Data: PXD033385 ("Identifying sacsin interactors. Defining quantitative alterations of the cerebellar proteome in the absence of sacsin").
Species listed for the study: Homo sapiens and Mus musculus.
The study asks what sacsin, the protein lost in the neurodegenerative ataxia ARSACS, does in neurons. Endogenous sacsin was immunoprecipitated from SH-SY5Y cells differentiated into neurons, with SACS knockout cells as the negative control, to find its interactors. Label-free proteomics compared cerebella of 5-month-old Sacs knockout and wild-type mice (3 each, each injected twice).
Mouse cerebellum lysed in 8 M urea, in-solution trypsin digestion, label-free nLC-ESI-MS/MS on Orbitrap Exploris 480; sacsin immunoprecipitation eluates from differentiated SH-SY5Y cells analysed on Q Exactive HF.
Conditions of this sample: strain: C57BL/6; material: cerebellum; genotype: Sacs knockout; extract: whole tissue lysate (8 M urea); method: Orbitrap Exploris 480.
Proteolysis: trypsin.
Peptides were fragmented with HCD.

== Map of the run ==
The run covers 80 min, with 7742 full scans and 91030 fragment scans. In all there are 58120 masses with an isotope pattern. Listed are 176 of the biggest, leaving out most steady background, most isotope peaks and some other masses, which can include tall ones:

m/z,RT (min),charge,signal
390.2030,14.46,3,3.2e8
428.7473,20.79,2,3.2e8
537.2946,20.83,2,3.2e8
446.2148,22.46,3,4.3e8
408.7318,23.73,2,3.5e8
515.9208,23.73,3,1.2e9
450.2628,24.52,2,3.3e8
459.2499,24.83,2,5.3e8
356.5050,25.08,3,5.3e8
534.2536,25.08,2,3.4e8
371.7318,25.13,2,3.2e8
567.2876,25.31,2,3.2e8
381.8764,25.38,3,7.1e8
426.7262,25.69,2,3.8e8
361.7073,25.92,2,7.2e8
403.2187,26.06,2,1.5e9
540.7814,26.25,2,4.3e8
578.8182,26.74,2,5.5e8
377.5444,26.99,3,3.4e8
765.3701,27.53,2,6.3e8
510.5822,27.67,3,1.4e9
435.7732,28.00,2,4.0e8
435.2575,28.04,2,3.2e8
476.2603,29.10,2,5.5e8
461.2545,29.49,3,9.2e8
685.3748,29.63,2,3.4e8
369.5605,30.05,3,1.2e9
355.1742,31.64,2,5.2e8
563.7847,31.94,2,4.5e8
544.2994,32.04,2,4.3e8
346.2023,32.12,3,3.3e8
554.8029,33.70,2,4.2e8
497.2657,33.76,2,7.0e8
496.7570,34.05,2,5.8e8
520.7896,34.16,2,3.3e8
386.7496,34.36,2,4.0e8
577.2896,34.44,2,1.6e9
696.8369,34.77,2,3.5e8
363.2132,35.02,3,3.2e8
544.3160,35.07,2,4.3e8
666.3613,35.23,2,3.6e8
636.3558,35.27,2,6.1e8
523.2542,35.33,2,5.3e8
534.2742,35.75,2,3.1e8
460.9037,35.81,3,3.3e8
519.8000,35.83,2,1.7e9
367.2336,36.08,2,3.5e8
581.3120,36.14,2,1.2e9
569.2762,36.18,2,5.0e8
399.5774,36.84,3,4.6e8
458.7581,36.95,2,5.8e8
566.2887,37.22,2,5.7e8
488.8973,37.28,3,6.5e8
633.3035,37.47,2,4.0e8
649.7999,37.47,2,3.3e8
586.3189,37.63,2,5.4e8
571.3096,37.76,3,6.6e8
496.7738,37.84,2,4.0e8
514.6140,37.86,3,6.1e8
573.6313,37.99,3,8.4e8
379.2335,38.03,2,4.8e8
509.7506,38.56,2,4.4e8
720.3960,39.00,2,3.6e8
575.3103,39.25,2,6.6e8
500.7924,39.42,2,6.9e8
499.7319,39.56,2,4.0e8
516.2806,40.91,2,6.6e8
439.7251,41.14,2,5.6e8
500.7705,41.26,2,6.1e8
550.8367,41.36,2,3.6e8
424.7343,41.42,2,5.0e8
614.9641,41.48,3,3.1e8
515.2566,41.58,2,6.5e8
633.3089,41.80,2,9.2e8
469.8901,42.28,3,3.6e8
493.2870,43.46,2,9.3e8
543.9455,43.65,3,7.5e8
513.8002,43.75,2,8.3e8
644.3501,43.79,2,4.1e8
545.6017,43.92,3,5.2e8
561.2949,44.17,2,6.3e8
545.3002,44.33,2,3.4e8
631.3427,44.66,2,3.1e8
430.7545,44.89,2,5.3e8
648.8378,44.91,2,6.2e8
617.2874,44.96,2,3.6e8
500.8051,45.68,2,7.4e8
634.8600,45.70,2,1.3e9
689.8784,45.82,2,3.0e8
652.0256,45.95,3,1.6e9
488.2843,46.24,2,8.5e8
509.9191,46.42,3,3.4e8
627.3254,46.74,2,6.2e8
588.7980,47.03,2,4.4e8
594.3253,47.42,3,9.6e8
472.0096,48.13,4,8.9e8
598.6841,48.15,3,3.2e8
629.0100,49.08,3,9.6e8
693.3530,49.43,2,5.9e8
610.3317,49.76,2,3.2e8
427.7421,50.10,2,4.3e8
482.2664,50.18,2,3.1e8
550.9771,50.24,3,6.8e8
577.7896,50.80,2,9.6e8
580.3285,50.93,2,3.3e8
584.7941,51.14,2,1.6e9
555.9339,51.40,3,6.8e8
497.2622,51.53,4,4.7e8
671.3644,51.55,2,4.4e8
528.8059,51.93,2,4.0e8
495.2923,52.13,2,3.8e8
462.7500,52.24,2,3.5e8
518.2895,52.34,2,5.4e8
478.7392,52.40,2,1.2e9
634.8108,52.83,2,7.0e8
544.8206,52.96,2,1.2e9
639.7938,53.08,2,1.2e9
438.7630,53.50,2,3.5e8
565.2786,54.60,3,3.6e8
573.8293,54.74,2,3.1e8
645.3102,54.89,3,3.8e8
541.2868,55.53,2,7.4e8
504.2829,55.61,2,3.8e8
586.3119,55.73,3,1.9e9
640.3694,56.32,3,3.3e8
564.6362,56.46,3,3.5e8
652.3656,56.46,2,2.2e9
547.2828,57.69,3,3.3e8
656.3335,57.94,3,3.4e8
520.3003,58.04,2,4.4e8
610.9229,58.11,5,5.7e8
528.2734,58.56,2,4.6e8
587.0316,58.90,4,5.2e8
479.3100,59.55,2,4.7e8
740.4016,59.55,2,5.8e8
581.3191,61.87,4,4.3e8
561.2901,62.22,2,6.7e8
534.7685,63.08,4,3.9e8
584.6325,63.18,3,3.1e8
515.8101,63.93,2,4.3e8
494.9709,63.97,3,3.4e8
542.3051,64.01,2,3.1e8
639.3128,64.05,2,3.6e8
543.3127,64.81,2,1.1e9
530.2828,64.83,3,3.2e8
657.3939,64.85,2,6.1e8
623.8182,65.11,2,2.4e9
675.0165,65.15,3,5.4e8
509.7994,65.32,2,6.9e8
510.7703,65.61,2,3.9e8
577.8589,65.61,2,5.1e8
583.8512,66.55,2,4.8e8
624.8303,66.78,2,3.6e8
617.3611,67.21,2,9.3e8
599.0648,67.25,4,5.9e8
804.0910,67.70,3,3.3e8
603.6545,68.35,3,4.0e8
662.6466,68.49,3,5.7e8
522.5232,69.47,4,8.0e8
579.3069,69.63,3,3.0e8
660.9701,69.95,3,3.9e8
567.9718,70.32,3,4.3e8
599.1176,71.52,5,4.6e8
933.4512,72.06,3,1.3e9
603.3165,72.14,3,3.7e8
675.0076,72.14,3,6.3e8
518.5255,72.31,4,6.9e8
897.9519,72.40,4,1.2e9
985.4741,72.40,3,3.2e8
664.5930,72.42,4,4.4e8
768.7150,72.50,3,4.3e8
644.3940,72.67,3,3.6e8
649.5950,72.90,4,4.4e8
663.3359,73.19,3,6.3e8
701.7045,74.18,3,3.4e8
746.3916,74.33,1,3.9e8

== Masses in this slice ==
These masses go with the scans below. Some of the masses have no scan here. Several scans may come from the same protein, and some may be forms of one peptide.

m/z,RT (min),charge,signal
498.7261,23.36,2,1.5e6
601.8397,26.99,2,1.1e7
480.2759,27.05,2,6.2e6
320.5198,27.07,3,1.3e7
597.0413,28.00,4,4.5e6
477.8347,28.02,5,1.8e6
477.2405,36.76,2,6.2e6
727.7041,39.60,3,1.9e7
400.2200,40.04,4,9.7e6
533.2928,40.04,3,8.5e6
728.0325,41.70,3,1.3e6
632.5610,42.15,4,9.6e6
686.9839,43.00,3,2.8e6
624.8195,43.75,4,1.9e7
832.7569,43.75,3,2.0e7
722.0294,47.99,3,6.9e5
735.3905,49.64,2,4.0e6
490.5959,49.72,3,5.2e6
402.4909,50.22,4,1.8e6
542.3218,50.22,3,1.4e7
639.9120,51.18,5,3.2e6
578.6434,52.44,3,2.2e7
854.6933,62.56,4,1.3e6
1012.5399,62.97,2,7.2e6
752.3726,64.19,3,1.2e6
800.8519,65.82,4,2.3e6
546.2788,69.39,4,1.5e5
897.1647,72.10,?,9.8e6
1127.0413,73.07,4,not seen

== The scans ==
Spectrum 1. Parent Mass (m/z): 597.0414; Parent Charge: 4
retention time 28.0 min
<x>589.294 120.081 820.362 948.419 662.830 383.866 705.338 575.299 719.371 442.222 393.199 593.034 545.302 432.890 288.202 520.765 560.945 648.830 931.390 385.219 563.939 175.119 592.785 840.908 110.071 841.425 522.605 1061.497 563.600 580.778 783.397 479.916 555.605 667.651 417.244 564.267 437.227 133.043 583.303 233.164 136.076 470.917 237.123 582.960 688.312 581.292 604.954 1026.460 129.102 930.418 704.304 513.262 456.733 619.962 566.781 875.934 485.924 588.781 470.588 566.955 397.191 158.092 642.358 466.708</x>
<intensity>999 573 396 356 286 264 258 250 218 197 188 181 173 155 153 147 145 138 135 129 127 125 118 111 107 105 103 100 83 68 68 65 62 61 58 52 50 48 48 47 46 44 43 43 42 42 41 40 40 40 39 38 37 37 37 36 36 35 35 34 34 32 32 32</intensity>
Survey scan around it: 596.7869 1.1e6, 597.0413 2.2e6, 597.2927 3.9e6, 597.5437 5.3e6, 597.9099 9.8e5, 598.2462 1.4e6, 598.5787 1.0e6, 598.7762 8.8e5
Shortlist:
1. LRDNREQQHFLQDC[Carbamidomethyl]QELR	firm
Protein: Spectrin beta chain (Sptbn2, Q68FG2)
Peaks accounted for: b9^2 at 589.294, imm. F at 120.081, y6 at 820.362, y7 at 948.419, b10^2 at 662.830, y5 at 705.338, b11^2 at 719.371, b10^3 at 442.222, b9^3 at 393.199, precursor-NH3^4 M+1 at 593.034, y4 at 545.302, y2 at 288.202, b8^2 at 520.765, b13^3 at 560.945, y7-NH3 at 931.390, b3 at 385.219, y1 at 175.119, precursor-NH3^4 at 592.785, b13^2 at 840.908, imm. H at 110.071, b12^3 at 522.605, y8 at 1061.497, b9-NH3^2 at 580.778, b12^2 at 783.397, b11^3 at 479.916, y15^3 at 667.651, y3 at 417.244, imm. C(cam) at 133.043, y5-NH3 at 688.312, y7-H2O at 930.418, b7^2 at 456.733, y1-NH3 at 158.092

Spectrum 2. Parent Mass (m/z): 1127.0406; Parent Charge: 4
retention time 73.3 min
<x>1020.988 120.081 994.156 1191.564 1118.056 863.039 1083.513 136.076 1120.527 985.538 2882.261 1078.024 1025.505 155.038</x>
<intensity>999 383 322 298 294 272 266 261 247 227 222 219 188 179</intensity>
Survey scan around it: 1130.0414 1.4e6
Shortlist: unidentified

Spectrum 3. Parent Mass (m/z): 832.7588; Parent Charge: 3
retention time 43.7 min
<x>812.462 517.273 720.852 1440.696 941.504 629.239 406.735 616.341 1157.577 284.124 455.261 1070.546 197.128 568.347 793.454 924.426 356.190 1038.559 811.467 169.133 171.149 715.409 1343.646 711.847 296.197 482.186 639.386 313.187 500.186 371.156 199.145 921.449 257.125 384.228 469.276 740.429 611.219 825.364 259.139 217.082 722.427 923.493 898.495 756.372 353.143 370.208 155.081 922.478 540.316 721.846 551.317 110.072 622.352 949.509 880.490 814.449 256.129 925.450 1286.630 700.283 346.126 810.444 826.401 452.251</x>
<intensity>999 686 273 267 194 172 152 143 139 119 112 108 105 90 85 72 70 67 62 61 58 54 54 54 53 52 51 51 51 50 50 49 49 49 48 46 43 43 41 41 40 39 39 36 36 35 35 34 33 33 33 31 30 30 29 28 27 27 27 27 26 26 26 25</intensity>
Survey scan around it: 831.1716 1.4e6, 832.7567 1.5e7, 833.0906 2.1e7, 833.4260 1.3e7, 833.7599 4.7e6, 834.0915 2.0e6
Shortlist:
1. VVNAAIATASSAPGESEEPVVPSASR	firm
Protein: Spectrin beta chain (Sptbn2, Q68FG2)
Peaks accounted for: y8 at 812.462, y5 at 517.273, y14^2 at 720.852, y14 at 1440.696, y9 at 941.504, PGESEE internal at 629.239, y8^2 at 406.735, y6 at 616.341, y11 at 1157.577, PGE internal at 284.124, b5 at 455.261, y10 at 1070.546, PV internal at 197.128, b6 at 568.347, b9-H2O at 793.454, VNAA internal at 356.190, b12-H2O at 1038.559, b9 at 811.467, PV-CO internal at 169.133, a2 at 171.149, y7 at 715.409, y13 at 1343.646, y14-H2O^2 at 711.847, PVV internal at 296.197, b7 at 639.386, b3 at 313.187, PGES internal at 371.156, b2 at 199.145, NAA internal at 257.125, b4 at 384.228, b8 at 740.429, y5^2 at 259.139, ES internal at 217.082, y9-H2O at 923.493, b10 at 898.495, y15^2 at 756.372, NAAI internal at 370.208, PG internal at 155.081, b6-NH3 at 551.317, b7-NH3 at 622.352, b10-H2O at 880.490, SAP internal at 256.129, y12 at 1286.630, ESE internal at 346.126

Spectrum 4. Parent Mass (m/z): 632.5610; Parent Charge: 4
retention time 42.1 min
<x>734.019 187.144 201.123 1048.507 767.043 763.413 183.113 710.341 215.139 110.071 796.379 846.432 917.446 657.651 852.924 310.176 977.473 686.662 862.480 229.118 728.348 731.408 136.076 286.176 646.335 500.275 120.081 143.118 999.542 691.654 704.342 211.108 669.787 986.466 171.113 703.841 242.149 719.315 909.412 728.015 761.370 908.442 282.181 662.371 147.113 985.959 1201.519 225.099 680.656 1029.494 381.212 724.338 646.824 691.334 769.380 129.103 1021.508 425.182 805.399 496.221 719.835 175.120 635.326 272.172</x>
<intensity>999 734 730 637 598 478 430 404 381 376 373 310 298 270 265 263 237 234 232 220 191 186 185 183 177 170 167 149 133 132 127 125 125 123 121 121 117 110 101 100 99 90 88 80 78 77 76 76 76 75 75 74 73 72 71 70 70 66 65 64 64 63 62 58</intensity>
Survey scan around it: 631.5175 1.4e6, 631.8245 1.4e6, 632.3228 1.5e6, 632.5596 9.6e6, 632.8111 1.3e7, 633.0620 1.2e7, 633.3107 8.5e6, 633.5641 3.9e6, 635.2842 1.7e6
Shortlist:
1. EVVAASHELGQDYEHVTMLRDK	firm
Protein: Spectrin beta chain (Sptbn2, Q68FG2)
Peaks accounted for: y19^3 at 734.019, a2 at 201.123, y20^3 at 767.043, y6 at 763.413, y18^3 at 710.341, imm. H at 110.071, y13^2 at 796.379, y15^2 at 917.446, y16^3 at 657.651, y14^2 at 852.924, b3-H2O at 310.176, y17^3 at 686.662, y7 at 862.480, b2 at 229.118, imm. Y at 136.076, y8^2 at 500.275, VA-CO internal at 143.118, y8 at 999.542, y11^2 M+1 at 704.342, b2-H2O at 211.108, VA internal at 171.113, y11^2 at 703.841, VAA internal at 242.149, y15-H2O^2 at 908.442, y5 at 662.371, y1 at 147.113, SH internal at 225.099, y17^2 at 1029.494, b4-H2O at 381.212, y1-H2O at 129.103

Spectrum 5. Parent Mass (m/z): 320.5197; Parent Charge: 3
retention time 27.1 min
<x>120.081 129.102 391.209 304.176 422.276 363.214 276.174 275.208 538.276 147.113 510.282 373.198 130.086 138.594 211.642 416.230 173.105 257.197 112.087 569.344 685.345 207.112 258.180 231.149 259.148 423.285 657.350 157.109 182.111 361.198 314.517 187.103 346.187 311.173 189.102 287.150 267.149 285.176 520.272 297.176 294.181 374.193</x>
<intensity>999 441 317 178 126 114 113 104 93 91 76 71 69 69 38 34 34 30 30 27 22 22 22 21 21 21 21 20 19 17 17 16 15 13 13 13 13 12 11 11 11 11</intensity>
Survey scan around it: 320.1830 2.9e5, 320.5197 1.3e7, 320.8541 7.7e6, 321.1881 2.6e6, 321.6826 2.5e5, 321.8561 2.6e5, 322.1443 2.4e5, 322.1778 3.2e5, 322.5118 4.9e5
Shortlist:
1. RFSFFKK	firm
Protein: Spectrin beta chain (Sptbn2, Q68FG2)
Peaks accounted for: imm. F at 120.081, y1-H2O at 129.102, b3 at 391.209, b2 at 304.176, y3 at 422.276, a3 at 363.214, y2 at 275.208, b4 at 538.276, y1 at 147.113, a4 at 510.282, b3-H2O at 373.198, y1-NH3 at 130.086, y3^2 at 211.642, y2-H2O at 257.197, imm. R-NH3 at 112.087, y4 at 569.344, b5 at 685.345, y2-NH3 at 258.180, a5 at 657.350, precursor-H2O^3 at 314.517, b3-H2O^2 at 187.103, b2-NH3 at 287.150, y4^2 at 285.176, b4-H2O at 520.272

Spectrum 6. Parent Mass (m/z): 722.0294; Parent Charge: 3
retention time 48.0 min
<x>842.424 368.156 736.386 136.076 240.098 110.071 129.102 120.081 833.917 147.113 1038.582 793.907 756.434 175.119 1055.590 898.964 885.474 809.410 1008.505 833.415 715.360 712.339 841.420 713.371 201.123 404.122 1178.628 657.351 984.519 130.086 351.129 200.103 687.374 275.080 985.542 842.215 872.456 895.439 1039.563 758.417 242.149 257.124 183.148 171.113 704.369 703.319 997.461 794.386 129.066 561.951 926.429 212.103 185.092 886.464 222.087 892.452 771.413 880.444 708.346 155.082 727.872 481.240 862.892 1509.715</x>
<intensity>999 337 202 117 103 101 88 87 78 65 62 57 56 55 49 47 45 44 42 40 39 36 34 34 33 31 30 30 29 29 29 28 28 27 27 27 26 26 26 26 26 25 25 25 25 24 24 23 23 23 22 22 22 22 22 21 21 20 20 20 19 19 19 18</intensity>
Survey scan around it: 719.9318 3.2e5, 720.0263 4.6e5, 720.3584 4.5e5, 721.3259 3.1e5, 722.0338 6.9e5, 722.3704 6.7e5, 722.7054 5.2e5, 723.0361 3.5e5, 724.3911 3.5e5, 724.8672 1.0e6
Shortlist:
1. [Gln->pyro-Glu]-QQQLPDGTGRDLNAAEALQR	firm
Protein: Spectrin beta chain (Sptbn2, Q68FG2)
Peaks accounted for: y16^2 at 842.424, b3 at 368.156, y14^2 at 736.386, b2 at 240.098, y16-NH3^2 at 833.917, y15^2 at 793.907, y1 at 175.119, y17^2 at 898.964, y16-H2O^2 at 833.415, y12^2 at 657.351, b3-NH3 at 351.129, y6 at 687.374, y9 at 985.542, y8 at 872.456, y7 at 758.417, QL internal at 242.149, QQ internal at 257.124, a2 at 212.103, b2-H2O at 222.087, y14-NH3^2 at 727.872, b4 at 481.240

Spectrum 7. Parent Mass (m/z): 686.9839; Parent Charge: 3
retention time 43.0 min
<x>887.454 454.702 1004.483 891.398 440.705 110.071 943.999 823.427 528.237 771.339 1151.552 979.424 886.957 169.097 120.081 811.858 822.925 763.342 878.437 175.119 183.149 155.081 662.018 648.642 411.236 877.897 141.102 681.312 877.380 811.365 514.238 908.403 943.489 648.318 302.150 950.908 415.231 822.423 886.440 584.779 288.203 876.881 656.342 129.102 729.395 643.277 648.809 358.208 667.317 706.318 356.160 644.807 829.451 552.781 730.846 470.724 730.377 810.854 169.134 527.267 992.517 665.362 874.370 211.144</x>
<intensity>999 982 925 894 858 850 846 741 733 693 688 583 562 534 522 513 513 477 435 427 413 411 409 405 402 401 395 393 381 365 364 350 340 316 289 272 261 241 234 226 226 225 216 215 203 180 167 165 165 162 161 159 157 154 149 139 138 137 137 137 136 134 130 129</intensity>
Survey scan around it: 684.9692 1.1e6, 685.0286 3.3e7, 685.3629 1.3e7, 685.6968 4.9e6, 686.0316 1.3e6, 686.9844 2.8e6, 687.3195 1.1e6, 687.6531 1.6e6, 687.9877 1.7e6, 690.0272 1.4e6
Shortlist:
1. DNREQQHFLQDCQELR	firm
Protein: Spectrin beta chain (Sptbn2, Q68FG2)
Peaks accounted for: b7^2 at 454.702, y8 at 1004.483, y7 at 891.398, imm. H at 110.071, b8^2 at 528.237, b6 at 771.339, y9 at 1151.552, imm. F at 120.081, y6 at 763.342, y1 at 175.119, y15^3 at 648.642, precursor-NH3^3 at 681.312, b14-H2O^2 at 877.380, b7 at 908.403, y5 at 648.318, b9^2 at 584.779, y2 at 288.203, b5 at 643.277, b10^2 at 648.809, b11^2 at 706.318, y10^2 at 644.807, y7-NH3 at 874.370

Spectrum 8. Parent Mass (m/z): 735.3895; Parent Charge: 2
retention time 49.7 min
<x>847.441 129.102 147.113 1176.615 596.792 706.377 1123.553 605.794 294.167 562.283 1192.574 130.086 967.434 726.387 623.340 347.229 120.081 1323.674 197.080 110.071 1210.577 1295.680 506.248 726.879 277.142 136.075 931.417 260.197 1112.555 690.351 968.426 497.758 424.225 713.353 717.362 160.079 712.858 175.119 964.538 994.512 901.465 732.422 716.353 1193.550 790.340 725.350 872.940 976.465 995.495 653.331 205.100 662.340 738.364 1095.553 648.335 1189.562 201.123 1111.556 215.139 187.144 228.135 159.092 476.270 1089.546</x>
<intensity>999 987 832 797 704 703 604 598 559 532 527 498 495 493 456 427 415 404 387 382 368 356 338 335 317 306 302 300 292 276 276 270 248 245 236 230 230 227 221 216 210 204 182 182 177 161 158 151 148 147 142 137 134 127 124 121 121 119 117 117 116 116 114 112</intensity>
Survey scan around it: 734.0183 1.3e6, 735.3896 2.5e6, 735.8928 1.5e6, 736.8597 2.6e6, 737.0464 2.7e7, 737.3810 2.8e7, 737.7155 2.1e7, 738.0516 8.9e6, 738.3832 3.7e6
Shortlist:
1. HRPDLLDFESLK	firm
Protein: Spectrin beta chain (Sptbn2, Q68FG2)
Peaks accounted for: b7 at 847.441, y1-H2O at 129.102, y1 at 147.113, y10 at 1176.615, b10-H2O^2 at 596.792, b9 at 1123.553, b10^2 at 605.794, b2 at 294.167, b9^2 at 562.283, b10-H2O at 1192.574, y1-NH3 at 130.086, precursor-H2O^2 at 726.387, y5 at 623.340, y3 at 347.229, imm. F at 120.081, b11 at 1323.674, imm. H at 110.071, b10 at 1210.577, a11 at 1295.680, b4 at 506.248, precursor-NH3^2 at 726.879, b2-NH3 at 277.142, y2 at 260.197, b8^2 at 497.758, b7^2 at 424.225, y8 at 964.538, b8 at 994.512, b6 at 732.422, b10-NH3 at 1193.550, b11-H2O^2 at 653.331, b11^2 at 662.340, y6 at 738.364, a9 at 1095.553, SL internal at 201.123, y4 at 476.270

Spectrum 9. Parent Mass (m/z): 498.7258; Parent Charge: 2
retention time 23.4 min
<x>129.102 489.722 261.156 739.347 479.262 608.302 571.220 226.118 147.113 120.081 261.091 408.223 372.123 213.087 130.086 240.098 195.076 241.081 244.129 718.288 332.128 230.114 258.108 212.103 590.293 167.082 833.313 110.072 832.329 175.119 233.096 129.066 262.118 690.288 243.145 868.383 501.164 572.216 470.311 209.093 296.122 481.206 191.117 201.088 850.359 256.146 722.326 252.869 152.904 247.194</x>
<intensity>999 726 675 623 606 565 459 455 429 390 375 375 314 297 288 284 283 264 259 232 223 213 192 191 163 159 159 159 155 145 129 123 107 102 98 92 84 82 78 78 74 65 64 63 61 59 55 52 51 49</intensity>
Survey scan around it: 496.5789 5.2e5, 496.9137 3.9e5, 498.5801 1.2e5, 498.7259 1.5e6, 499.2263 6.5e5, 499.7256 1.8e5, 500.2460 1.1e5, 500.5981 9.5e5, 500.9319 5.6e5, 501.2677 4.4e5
Shortlist:
1. QEMEAFNK	firm
Protein: Spectrin beta chain (Sptbn2, Q68FG2)
Peaks accounted for: y1-H2O at 129.102, precursor-H2O^2 at 489.722, y2 at 261.156, y6 at 739.347, y4 at 479.262, y5 at 608.302, b5-H2O at 571.220, y1 at 147.113, imm. F at 120.081, EM internal at 261.091, y3 at 408.223, b3-NH3 at 372.123, y1-NH3 at 130.086, b2-H2O at 240.098, b2-NH3 at 241.081, y2-NH3 at 244.129, b6-H2O at 718.288, MEA internal at 332.128, a2 at 230.114, b2 at 258.108, y5-H2O at 590.293, b7-NH3 at 833.313, b7-H2O at 832.329, EM-CO internal at 233.096, FN internal at 262.118, y2-H2O at 243.145, y7 at 868.383, b4-NH3 at 501.164, EA internal at 201.088

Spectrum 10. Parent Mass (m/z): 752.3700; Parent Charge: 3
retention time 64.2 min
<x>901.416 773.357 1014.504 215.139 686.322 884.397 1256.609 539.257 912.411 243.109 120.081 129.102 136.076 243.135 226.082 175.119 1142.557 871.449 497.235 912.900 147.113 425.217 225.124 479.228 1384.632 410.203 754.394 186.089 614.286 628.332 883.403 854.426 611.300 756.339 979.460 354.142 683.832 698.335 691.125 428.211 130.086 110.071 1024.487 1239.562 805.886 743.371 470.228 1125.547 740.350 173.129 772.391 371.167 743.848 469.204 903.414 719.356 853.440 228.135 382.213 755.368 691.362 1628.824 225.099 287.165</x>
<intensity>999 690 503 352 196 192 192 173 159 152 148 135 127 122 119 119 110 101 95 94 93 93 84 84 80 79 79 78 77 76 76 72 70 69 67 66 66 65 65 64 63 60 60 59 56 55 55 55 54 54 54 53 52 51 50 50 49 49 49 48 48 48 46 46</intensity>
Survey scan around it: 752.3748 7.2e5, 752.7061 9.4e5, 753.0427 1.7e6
Shortlist:
1. QLAN[Deamidated]SLSGVQNQLQSFNSYR	tentative
2. Q[Deamidated]LANSLSGVQNQLQSFNSYR	speculative
Protein: Spectrin beta chain (Sptbn2, Q68FG2)
Peaks accounted for under the best match: y7 at 901.416, y6 at 773.357, y8 at 1014.504, y5 at 686.322, y7-NH3 at 884.397, y10 at 1256.609, y4 at 539.257, QN internal at 243.109, imm. F at 120.081, imm. Y at 136.076, y1 at 175.119, y9 at 1142.557, b9 at 871.449, b5-H2O at 497.235, y3 at 425.217, b2-NH3 at 225.124, b4-H2O at 410.203, b6 at 628.332, y7-H2O at 883.403, b9-NH3 at 854.426, b6-NH3 at 611.300, y6-NH3 at 756.339, y11-H2O^2 at 683.832, b7-NH3 at 698.335, b4 at 428.211, y10-NH3 at 1239.562, y14-NH3^2 at 805.886, y9-NH3 at 1125.547, b8 at 772.391, QNQ internal at 371.167, b9-H2O at 853.440, VQ internal at 228.135, b8-NH3 at 755.368

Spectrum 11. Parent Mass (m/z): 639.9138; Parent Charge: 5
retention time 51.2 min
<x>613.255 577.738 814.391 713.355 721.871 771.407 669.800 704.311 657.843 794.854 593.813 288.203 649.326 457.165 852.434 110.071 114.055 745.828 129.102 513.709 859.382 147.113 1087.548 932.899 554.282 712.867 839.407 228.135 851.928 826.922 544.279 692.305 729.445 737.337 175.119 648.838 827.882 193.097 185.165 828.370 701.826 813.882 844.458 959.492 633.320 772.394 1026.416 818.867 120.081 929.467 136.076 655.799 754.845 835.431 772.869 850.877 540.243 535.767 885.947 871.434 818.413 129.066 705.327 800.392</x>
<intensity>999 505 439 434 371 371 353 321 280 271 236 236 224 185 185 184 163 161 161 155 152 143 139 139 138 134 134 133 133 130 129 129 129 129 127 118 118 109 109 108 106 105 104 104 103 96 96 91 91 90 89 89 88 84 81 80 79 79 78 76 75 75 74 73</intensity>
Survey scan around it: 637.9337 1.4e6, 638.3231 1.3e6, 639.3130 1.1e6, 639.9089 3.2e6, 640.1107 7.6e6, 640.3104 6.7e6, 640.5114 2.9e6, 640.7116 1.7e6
Shortlist:
1. HC[Carbamidomethyl]AYEHDIQALSTQVQQVQDDGQRLQK	good
Protein: Spectrin beta chain (Sptbn2, Q68FG2)
Peaks accounted for: b10^2 at 613.255, b9^2 at 577.738, y12-NH3^2 at 713.355, y12^2 at 721.871, y13^2 at 771.407, b11^2 at 669.800, b12-H2O^2 at 704.311, y11^2 at 657.843, y10^2 at 593.813, y11-NH3^2 at 649.326, b7^2 at 457.165, imm. H at 110.071, y1-H2O at 129.102, b8^2 at 513.709, y1 at 147.113, y9 at 1087.548, y12-H2O^2 at 712.867, QV internal at 228.135, y14-NH3^2 at 826.922, y9^2 at 544.279, y6 at 729.445, y11-H2O^2 at 648.838, y7 at 844.458, y8 at 959.492, b8 at 1026.416, b14-H2O^2 at 818.867, y16^2 at 929.467, imm. Y at 136.076, y14^2 at 835.431, y9-NH3^2 at 535.767

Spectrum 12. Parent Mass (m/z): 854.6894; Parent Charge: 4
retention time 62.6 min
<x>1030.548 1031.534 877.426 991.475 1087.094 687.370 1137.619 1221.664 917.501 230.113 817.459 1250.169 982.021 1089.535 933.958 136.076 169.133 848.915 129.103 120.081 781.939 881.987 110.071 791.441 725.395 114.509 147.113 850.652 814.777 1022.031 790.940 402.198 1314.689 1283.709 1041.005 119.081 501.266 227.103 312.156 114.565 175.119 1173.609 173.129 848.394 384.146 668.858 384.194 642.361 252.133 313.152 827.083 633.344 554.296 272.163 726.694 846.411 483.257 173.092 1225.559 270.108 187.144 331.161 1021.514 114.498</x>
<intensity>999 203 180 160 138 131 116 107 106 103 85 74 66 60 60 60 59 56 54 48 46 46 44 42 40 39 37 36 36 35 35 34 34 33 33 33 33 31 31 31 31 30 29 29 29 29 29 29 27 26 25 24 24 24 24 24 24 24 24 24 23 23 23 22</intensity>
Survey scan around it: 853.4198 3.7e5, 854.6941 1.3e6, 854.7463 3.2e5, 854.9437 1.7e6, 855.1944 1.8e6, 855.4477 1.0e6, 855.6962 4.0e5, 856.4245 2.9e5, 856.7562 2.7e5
Shortlist:
1. TQTAVASEEGPATLPEAEALLAQHAALRGEVER	firm
Protein: Spectrin beta chain (Sptbn2, Q68FG2)
Peaks accounted for: y19^2 at 1030.548, y20^2 at 1087.094, y19^3 at 687.370, y10 at 1137.619, y23^2 at 1221.664, y17^2 at 917.501, b2 at 230.113, y15^2 at 817.459, y24^2 at 1250.169, y18^2 at 982.021, y14^2 at 781.939, y16^2 at 881.987, imm. H at 110.071, y13^2 at 725.395, y23^3 at 814.777, y19-NH3^2 at 1022.031, b4 at 402.198, y25^2 at 1314.689, b5 at 501.266, PE internal at 227.103, y1 at 175.119, y12^2 at 668.858, b3-H2O at 313.152, y11^2 at 633.344, b6-H2O at 554.296, TAV internal at 272.163, b5-H2O at 483.257, TA internal at 173.092, b13-H2O at 1225.559, b3 at 331.161

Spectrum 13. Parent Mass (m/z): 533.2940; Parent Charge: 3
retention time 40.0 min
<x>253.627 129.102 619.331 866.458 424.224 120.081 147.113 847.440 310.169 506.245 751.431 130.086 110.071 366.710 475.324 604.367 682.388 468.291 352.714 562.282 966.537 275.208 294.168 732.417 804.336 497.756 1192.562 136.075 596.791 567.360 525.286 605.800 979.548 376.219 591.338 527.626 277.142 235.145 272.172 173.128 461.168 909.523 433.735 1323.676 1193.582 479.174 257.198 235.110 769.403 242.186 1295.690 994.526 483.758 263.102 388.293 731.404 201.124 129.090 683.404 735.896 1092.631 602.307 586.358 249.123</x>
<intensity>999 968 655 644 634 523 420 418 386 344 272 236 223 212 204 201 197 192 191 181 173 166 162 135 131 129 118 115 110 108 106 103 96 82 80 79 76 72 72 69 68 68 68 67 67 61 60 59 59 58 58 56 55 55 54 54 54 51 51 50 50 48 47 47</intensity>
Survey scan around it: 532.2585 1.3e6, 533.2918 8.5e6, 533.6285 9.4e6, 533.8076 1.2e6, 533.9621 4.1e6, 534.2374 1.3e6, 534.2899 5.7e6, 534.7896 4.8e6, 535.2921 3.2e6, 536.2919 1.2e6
Against scan 8, this peptide measures about 128.10 Da heavier. The peaks in common include scan 8's b6, b7, b7^2, b8^2, b9^2, b10^2, b11 and y1. Moved by the same mass: that scan's y2 to 388.293 (y3 here), y3 to 475.324 (y4 here), y4 to 604.367 (y5 here), y5 to 751.431 (y6 here), y6 to 866.458 (y7 here).
Shortlist:
1. HRPDLLDFESLKK	firm
Protein: Spectrin beta chain (Sptbn2, Q68FG2)
Peaks accounted for: b4^2 at 253.627, y1-H2O at 129.102, b5 at 619.331, y7 at 866.458, b7^2 at 424.224, imm. F at 120.081, y1 at 147.113, b7 at 847.440, b5^2 at 310.169, b4 at 506.245, y6 at 751.431, y1-NH3 at 130.086, imm. H at 110.071, b6^2 at 366.710, y4 at 475.324, y5 at 604.367, b9^2 at 562.282, y2 at 275.208, b2 at 294.168, b6 at 732.417, b8^2 at 497.756, b10-H2O at 1192.562, b10-H2O^2 at 596.791, b10^2 at 605.800, y8 at 979.548, y6^2 at 376.219, a5 at 591.338, precursor-NH3^3 at 527.626, b2-NH3 at 277.142, SL-CO internal at 173.128, y7^2 at 433.735, b11 at 1323.676, DFES internal at 479.174, y2-H2O at 257.198, DF-CO internal at 235.110, LK internal at 242.186, DF internal at 263.102, y3 at 388.293, SL internal at 201.124, y9 at 1092.631, b5-NH3 at 602.307, y5-H2O at 586.358
Probable co-eluting peptide: VGGGIDVPVPR (2+, m/z 533.31): y2 at 272.172, y4 at 468.291, y5 at 567.360, y6 at 682.388, y10 at 966.537

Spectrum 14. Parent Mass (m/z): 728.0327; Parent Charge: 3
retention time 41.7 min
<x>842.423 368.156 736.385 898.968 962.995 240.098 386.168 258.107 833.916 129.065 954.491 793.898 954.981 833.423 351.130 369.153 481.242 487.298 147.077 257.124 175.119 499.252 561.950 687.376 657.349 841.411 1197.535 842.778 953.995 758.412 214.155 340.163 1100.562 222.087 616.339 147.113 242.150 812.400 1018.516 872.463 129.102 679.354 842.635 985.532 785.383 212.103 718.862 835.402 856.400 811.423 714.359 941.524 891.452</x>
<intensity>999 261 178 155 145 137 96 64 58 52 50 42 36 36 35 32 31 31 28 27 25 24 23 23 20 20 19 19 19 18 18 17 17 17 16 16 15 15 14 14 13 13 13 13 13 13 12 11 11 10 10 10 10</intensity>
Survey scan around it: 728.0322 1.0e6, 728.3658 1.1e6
Against scan 6, the neutral mass is about 18.01 Da heavier. The peaks in common include scan 6's y7, y8, y9, y12^2, y14^2, y15^2, y16^2 and y17^2. Moved by the same mass: scan 6's b2 to 258.107, b3 to 386.168, b4 to 499.252.
Shortlist:
1. Q[Deamidated]QQLPDGTGRDLNAAEALQR	good
2. QQ[Deamidated]QLPDGTGRDLNAAEALQR	speculative
Protein: Spectrin beta chain (Sptbn2, Q68FG2)
Peaks accounted for under the best match: y16^2 at 842.423, b3-H2O at 368.156, y14^2 at 736.385, y17^2 at 898.968, y18^2 at 962.995, b2-H2O at 240.098, b3 at 386.168, b2 at 258.107, y16-NH3^2 at 833.916, y18-NH3^2 at 954.491, y15^2 at 793.898, y16-H2O^2 at 833.423, b4-H2O at 481.242, y4 at 487.298, QQ internal at 257.124, y1 at 175.119, b4 at 499.252, y6 at 687.376, y12^2 at 657.349, b11 at 1197.535, y18-H2O^2 at 953.995, y7 at 758.412, QL-CO internal at 214.155, y10 at 1100.562, y5 at 616.339, QL internal at 242.150, y19-NH3^2 at 1018.516, y8 at 872.463, y9 at 985.532, y15-NH3^2 at 785.383

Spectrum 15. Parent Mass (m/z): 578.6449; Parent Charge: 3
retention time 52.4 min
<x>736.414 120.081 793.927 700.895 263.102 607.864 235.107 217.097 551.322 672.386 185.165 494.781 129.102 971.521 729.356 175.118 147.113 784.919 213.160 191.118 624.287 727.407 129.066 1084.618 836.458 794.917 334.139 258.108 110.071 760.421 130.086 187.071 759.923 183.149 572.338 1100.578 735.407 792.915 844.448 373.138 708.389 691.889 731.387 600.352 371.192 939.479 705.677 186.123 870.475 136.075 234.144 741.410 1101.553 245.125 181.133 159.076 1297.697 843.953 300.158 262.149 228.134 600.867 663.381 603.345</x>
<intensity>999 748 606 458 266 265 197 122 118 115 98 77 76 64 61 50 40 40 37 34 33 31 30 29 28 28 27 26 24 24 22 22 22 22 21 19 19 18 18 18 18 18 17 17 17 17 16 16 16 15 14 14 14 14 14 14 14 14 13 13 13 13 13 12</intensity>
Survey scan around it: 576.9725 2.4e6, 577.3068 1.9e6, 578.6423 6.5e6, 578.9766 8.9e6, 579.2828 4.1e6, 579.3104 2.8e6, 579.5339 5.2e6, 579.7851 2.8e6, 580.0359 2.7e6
Shortlist:
1. FDAGELITQRELVSR	firm
Protein: Prohibitin 1 (Phb1, P67778)
Peaks accounted for: y13^2 at 736.414, imm. F at 120.081, y14^2 at 793.927, y12^2 at 700.895, b2 at 263.102, y10^2 at 607.864, a2 at 235.107, y9^2 at 551.322, y11^2 at 672.386, LV-CO internal at 185.165, y8^2 at 494.781, y8-NH3 at 971.521, y1 at 175.118, y14-H2O^2 at 784.919, LV internal at 213.160, y13-H2O^2 at 727.407, AG internal at 129.066, y9-NH3 at 1084.618, b3 at 334.139, AGE internal at 258.108, DA internal at 187.071, y12-H2O^2 at 691.889, AGEL internal at 371.192, y7-NH3 at 870.475, y2-NH3 at 245.125, DA-CO internal at 159.076, y2 at 262.149, y11-H2O^2 at 663.381, y5 at 603.345

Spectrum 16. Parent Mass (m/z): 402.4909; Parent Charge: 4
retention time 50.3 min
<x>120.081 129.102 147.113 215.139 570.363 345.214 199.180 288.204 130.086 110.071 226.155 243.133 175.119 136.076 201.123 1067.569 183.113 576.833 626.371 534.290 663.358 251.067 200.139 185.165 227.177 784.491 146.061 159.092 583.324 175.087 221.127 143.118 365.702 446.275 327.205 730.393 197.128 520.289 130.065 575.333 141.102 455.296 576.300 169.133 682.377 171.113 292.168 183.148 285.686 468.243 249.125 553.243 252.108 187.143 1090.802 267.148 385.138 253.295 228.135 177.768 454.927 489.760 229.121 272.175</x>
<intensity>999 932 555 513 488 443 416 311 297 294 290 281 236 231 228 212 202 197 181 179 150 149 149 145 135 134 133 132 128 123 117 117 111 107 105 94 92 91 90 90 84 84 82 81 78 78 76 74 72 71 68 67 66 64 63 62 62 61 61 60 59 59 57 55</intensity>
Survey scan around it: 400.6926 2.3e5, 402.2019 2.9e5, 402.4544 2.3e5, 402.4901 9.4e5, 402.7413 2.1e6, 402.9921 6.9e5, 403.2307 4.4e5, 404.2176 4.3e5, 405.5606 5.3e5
Shortlist:
1. LLEVLS[Dehydrated]GETLPKPTK	tentative
2. LLEVLSGE[Dehydrated]TLPKPTK	speculative
3. LLEVLSGET[Dehydrated]LPKPTK	speculative
Protein: Spectrin beta chain (Sptbn2, Q68FG2)
Peaks accounted for under the best match: y1-H2O at 129.102, y1 at 147.113, y5 at 570.363, y3 at 345.214, a2 at 199.180, y1-NH3 at 130.086, y11^2 at 576.833, y12^2 at 626.371, b2 at 227.177, y7 at 784.491, y3-H2O at 327.205, y10^2 at 520.289, y4-H2O at 455.296, y13-NH3^2 at 682.377, y5^2 at 285.686

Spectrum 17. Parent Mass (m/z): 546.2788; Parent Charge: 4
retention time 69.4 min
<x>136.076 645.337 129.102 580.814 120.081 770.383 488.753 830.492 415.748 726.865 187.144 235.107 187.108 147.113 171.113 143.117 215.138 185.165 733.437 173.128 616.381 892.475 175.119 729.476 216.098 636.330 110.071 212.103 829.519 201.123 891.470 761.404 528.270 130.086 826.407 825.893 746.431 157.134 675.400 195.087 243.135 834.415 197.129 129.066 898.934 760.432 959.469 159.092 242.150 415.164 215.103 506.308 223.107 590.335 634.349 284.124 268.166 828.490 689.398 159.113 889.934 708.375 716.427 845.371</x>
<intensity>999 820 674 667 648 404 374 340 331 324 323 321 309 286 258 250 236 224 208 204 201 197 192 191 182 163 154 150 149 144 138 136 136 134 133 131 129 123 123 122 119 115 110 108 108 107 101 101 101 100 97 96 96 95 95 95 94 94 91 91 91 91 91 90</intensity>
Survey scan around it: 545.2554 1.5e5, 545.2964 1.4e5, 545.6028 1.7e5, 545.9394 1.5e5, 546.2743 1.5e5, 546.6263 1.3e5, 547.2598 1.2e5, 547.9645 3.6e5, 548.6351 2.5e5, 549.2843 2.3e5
Shortlist:
1. VATLEQSYEALC[Carbamidomethyl]ELAATRR with an M+1 precursor	firm
Protein: Spectrin beta chain (Sptbn2, Q68FG2)
Peaks accounted for: imm. Y at 136.076, y11^2 at 645.337, y10^2 at 580.814, y13^2 at 770.383, y8^2 at 488.753, y12^2 at 726.865, b2 at 171.113, a2 at 143.117, y1 at 175.119, y11-H2O^2 at 636.330, y14-NH3^2 at 825.893, y14^2 at 834.415, y15^2 at 898.934, y8-NH3 at 959.469, y15-H2O^2 at 889.934

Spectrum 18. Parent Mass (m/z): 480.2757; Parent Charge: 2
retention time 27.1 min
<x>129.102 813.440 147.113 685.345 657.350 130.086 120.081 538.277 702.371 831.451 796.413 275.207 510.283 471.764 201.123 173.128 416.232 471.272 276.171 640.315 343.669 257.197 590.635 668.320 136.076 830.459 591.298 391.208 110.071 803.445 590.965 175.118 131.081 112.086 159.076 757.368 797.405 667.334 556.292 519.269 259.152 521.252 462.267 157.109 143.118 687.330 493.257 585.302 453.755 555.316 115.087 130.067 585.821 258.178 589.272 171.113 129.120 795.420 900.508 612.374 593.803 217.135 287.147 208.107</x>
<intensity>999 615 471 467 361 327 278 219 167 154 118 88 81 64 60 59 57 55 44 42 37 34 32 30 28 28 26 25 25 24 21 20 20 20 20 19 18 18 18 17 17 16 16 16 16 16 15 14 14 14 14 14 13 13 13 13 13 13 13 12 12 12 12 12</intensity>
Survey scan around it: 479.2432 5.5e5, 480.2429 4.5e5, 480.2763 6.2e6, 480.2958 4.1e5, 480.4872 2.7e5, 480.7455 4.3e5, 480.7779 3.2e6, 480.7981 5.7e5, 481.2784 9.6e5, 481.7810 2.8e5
Same neutral mass as scan 5, at another charge and at about the same time. Recurring here: scan 5's b3, b4, b5, y1 and y2.
Shortlist:
1. RFSFFKK	good
Protein: Spectrin beta chain (Sptbn2, Q68FG2)
Peaks accounted for: y1-H2O at 129.102, b6 at 813.440, y1 at 147.113, b5 at 685.345, a5 at 657.350, y1-NH3 at 130.086, imm. F at 120.081, b4 at 538.277, b6-NH3 at 796.413, y2 at 275.207, a4 at 510.283, precursor-NH3^2 at 471.764, precursor-H2O^2 at 471.272, FK internal at 276.171, y2-H2O at 257.197, b5-NH3 at 668.320, b3 at 391.208, y6 at 803.445, imm. R-NH3 at 112.086, b5-H2O at 667.334, b4-NH3 at 521.252, y2-NH3 at 258.178, b2-NH3 at 287.147

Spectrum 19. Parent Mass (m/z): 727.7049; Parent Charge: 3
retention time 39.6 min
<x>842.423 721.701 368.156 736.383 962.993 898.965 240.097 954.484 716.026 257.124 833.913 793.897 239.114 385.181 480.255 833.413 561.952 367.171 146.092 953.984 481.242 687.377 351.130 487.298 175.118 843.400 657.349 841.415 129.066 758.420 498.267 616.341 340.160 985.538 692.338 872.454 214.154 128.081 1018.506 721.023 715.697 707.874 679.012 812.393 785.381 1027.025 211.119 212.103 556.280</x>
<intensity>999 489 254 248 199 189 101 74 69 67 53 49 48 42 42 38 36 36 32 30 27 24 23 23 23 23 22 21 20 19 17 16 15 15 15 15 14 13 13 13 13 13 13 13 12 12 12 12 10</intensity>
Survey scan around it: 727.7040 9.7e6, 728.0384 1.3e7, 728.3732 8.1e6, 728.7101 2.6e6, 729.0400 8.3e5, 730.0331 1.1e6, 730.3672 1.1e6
Against scan 14, this peptide measures about 0.98 Da lighter. Shared peaks include that scan's y8, y9, y12^2, y14^2, y15^2, y16^2, y17^2 and y18^2. Shifted by that mass: that scan's b2 to 257.124, b3 to 385.181, b4 to 498.267.
Shortlist:
1. QQQLPDGTGRDLNAAEALQR	firm
Protein: Spectrin beta chain (Sptbn2, Q68FG2)
Peaks accounted for: y16^2 at 842.423, precursor-H2O^3 at 721.701, b3-NH3 at 368.156, y14^2 at 736.383, y18^2 at 962.993, y17^2 at 898.965, b2-NH3 at 240.097, y18-NH3^2 at 954.484, b2 at 257.124, y16-NH3^2 at 833.913, y15^2 at 793.897, b2-H2O at 239.114, b3 at 385.181, b4-H2O at 480.255, y16-H2O^2 at 833.413, b3-H2O at 367.171, y18-H2O^2 at 953.984, b4-NH3 at 481.242, y6 at 687.377, y4 at 487.298, y1 at 175.118, y12^2 at 657.349, y7 at 758.420, b4 at 498.267, y5 at 616.341, y9 at 985.538, b6-H2O at 692.338, y8 at 872.454, y19-NH3^2 at 1018.506, y13^2 at 707.874, y15-NH3^2 at 785.381, y19^2 at 1027.025

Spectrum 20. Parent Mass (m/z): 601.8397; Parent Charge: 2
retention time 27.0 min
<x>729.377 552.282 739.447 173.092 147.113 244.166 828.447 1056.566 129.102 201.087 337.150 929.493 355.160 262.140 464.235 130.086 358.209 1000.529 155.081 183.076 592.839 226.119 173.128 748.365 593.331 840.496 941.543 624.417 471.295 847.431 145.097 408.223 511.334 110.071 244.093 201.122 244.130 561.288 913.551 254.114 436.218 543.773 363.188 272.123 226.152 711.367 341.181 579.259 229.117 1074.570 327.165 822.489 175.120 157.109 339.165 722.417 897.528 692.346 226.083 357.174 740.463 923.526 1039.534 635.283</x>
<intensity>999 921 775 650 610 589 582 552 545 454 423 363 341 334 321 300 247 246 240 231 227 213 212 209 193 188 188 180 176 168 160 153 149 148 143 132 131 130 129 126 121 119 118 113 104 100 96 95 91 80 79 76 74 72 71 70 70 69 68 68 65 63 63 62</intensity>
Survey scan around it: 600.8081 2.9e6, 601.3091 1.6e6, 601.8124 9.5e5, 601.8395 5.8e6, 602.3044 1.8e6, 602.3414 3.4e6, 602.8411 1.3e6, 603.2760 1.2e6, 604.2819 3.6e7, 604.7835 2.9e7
Shortlist:
1. RQLLLDTTDK	firm
Protein: Spectrin beta chain (Sptbn2, Q68FG2)
Peaks accounted for: b6 at 739.447, y1 at 147.113, b9 at 1056.566, y1-H2O at 129.102, y2 at 262.140, y4 at 464.235, y1-NH3 at 130.086, precursor-H2O^2 at 592.839, precursor-NH3^2 at 593.331, b7 at 840.496, b8 at 941.543, b5 at 624.417, b4 at 511.334, y2-H2O at 244.130, a8 at 913.551, y3 at 363.188, y5 at 579.259, b7-H2O at 822.489, b6-NH3 at 722.417, y6 at 692.346, b8-H2O at 923.526, b9-NH3 at 1039.534
Probable co-eluting peptide: EAATVEELNPK (2+, m/z 600.81): b2 at 201.087, y2 at 244.166, b3 at 272.123, y3 at 358.209, y4 at 471.295, y6 at 729.377, y7 at 828.447, y8 at 929.493, y9 at 1000.529

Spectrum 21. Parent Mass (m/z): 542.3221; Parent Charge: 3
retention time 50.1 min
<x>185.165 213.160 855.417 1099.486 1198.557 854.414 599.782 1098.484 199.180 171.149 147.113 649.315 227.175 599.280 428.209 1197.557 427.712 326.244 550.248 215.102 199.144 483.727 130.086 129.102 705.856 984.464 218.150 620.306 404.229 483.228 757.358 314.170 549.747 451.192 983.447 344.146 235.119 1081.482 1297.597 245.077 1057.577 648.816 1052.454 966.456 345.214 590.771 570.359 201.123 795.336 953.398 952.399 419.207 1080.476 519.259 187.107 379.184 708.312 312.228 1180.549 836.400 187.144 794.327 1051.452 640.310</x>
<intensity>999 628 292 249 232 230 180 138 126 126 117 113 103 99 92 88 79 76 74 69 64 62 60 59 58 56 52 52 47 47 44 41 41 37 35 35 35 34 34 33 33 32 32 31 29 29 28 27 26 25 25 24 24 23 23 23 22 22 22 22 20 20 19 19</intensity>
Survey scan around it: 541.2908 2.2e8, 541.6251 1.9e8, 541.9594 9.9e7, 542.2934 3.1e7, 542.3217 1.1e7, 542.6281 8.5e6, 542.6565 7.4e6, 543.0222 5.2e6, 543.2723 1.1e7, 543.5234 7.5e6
Shortlist:
1. LLEVLSGETLPKPTK	good
Protein: Spectrin beta chain (Sptbn2, Q68FG2)
Peaks accounted for: a2 at 199.180, y1 at 147.113, b2 at 227.175, y1-NH3 at 130.086, y1-H2O at 129.102, y10 at 1057.577, y3 at 345.214, y5 at 570.359
Probable co-eluting peptide: VLLVVDEPHTDWAK (3+, m/z 541.29): b2 at 213.160, y2 at 218.150, b3 at 326.244, y3 at 404.229, y4 at 519.259, y5 at 620.306, y6 at 757.358, y7 at 854.414, y9 at 1098.484, y10 at 1197.557

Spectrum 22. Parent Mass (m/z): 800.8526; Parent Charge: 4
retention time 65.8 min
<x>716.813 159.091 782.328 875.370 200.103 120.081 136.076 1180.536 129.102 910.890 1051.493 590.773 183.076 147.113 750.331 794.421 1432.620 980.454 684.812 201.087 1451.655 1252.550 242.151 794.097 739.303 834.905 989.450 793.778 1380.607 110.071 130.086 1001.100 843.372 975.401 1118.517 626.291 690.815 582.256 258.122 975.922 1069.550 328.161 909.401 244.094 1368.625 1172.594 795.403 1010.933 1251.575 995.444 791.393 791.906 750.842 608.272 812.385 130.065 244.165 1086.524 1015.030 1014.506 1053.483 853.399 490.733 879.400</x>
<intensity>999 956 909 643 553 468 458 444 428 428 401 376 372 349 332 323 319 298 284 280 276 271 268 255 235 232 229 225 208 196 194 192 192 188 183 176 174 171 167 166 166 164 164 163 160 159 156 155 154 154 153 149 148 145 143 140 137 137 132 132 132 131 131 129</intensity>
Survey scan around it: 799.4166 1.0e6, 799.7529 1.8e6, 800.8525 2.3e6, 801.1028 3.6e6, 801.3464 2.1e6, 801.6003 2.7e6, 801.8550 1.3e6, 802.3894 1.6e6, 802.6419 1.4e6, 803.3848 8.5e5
Shortlist:
1. AQQFYRDAAEAEAWMGEQELHMM[Oxidation]GQEK	good
2. AQQFYRDAAEAEAWMGEQELHM[Oxidation]MGQEK	speculative
Protein: Spectrin beta chain (Sptbn2, Q68FG2)
Peaks accounted for under the best match: y12^2 at 716.813, imm. W at 159.091, y13^2 at 782.328, y14^2 at 875.370, b2 at 200.103, imm. F at 120.081, imm. Y at 136.076, b10 at 1180.536, y1-H2O at 129.102, y15^2 at 910.890, b9 at 1051.493, b10^2 at 590.773, b2-NH3 at 183.076, y1 at 147.113, y13-CH4SO^2 at 750.331, y12 at 1432.620, b8 at 980.454, y12-CH4SO^2 at 684.812, AE internal at 201.087, b13 at 1451.655, y6 at 739.303, y8 at 989.450, b12 at 1380.607, imm. H at 110.071, y1-NH3 at 130.086, y25^3 at 1001.100, y14-CH4SO^2 at 843.372, y16^2 at 975.401, b11^2 at 626.291, b12^2 at 690.815, b10-NH3^2 at 582.256, AW internal at 258.122, b3 at 328.161, y23^3 at 909.401, y12-CH4SO at 1368.625, y17^2 at 1010.933, b11 at 1251.575, y5 at 608.272, b8^2 at 490.733

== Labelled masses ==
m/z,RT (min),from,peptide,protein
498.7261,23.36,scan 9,QEMEAFNK,Sptbn2
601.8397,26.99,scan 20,RQLLLDTTDK,Sptbn2
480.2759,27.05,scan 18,RFSFFKK,Sptbn2
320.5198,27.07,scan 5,RFSFFKK,Sptbn2
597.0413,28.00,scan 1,LRDNREQQHFLQDC[Carbamidomethyl]QELR,Sptbn2
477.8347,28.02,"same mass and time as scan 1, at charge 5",LRDNREQQHFLQDC[Carbamidomethyl]QELR,Sptbn2
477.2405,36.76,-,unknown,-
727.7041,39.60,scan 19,QQQLPDGTGRDLNAAEALQR,Sptbn2
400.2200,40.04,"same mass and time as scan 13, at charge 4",HRPDLLDFESLKK,Sptbn2
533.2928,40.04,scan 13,HRPDLLDFESLKK,Sptbn2
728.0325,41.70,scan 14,Q[Deamidated]QQLPDGTGRDLNAAEALQR (site uncertain),Sptbn2
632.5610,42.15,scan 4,EVVAASHELGQDYEHVTMLRDK,Sptbn2
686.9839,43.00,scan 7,DNREQQHFLQDCQELR,Sptbn2
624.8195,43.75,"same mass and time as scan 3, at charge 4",VVNAAIATASSAPGESEEPVVPSASR,Sptbn2
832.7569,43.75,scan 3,VVNAAIATASSAPGESEEPVVPSASR,Sptbn2
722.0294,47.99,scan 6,[Gln->pyro-Glu]-QQQLPDGTGRDLNAAEALQR,Sptbn2
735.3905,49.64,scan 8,HRPDLLDFESLK,Sptbn2
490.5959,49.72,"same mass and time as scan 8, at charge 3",HRPDLLDFESLK,Sptbn2
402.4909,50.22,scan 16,LLEVLS[Dehydrated]GETLPKPTK (site uncertain),Sptbn2
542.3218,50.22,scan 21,LLEVLSGETLPKPTK,Sptbn2
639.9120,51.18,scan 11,HC[Carbamidomethyl]AYEHDIQALSTQVQQVQDDGQRLQK,Sptbn2
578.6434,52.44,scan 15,FDAGELITQRELVSR,Phb1
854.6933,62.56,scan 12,TQTAVASEEGPATLPEAEALLAQHAALRGEVER,Sptbn2
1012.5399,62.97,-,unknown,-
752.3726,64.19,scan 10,QLAN[Deamidated]SLSGVQNQLQSFNSYR (site uncertain),Sptbn2
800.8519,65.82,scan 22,AQQFYRDAAEAEAWMGEQELHMM[Oxidation]GQEK (site uncertain),Sptbn2
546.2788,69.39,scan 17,VATLEQSYEALC[Carbamidomethyl]ELAATRR with an M+1 precursor,Sptbn2
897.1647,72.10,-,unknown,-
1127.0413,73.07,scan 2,unknown,-

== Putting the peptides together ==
- Scans 1, 3, 4, 5, 6, 7, 8, 9, 10, 11, 12, 13, 14, 16, 17, 18, 19, 20, 21 and 22: 16 peptides of Spectrin beta chain (Sptbn2, Q68FG2). These scans cover residues 94-108, 218-230, 332-351, 616-634, 1084-1116, 1274-1291, 1590-1616, 1714-1735, 1821-1840, 1842-1868, 1900-1909, 2229-2236, 2322-2347 and 2380-2386 of its 2388 residues.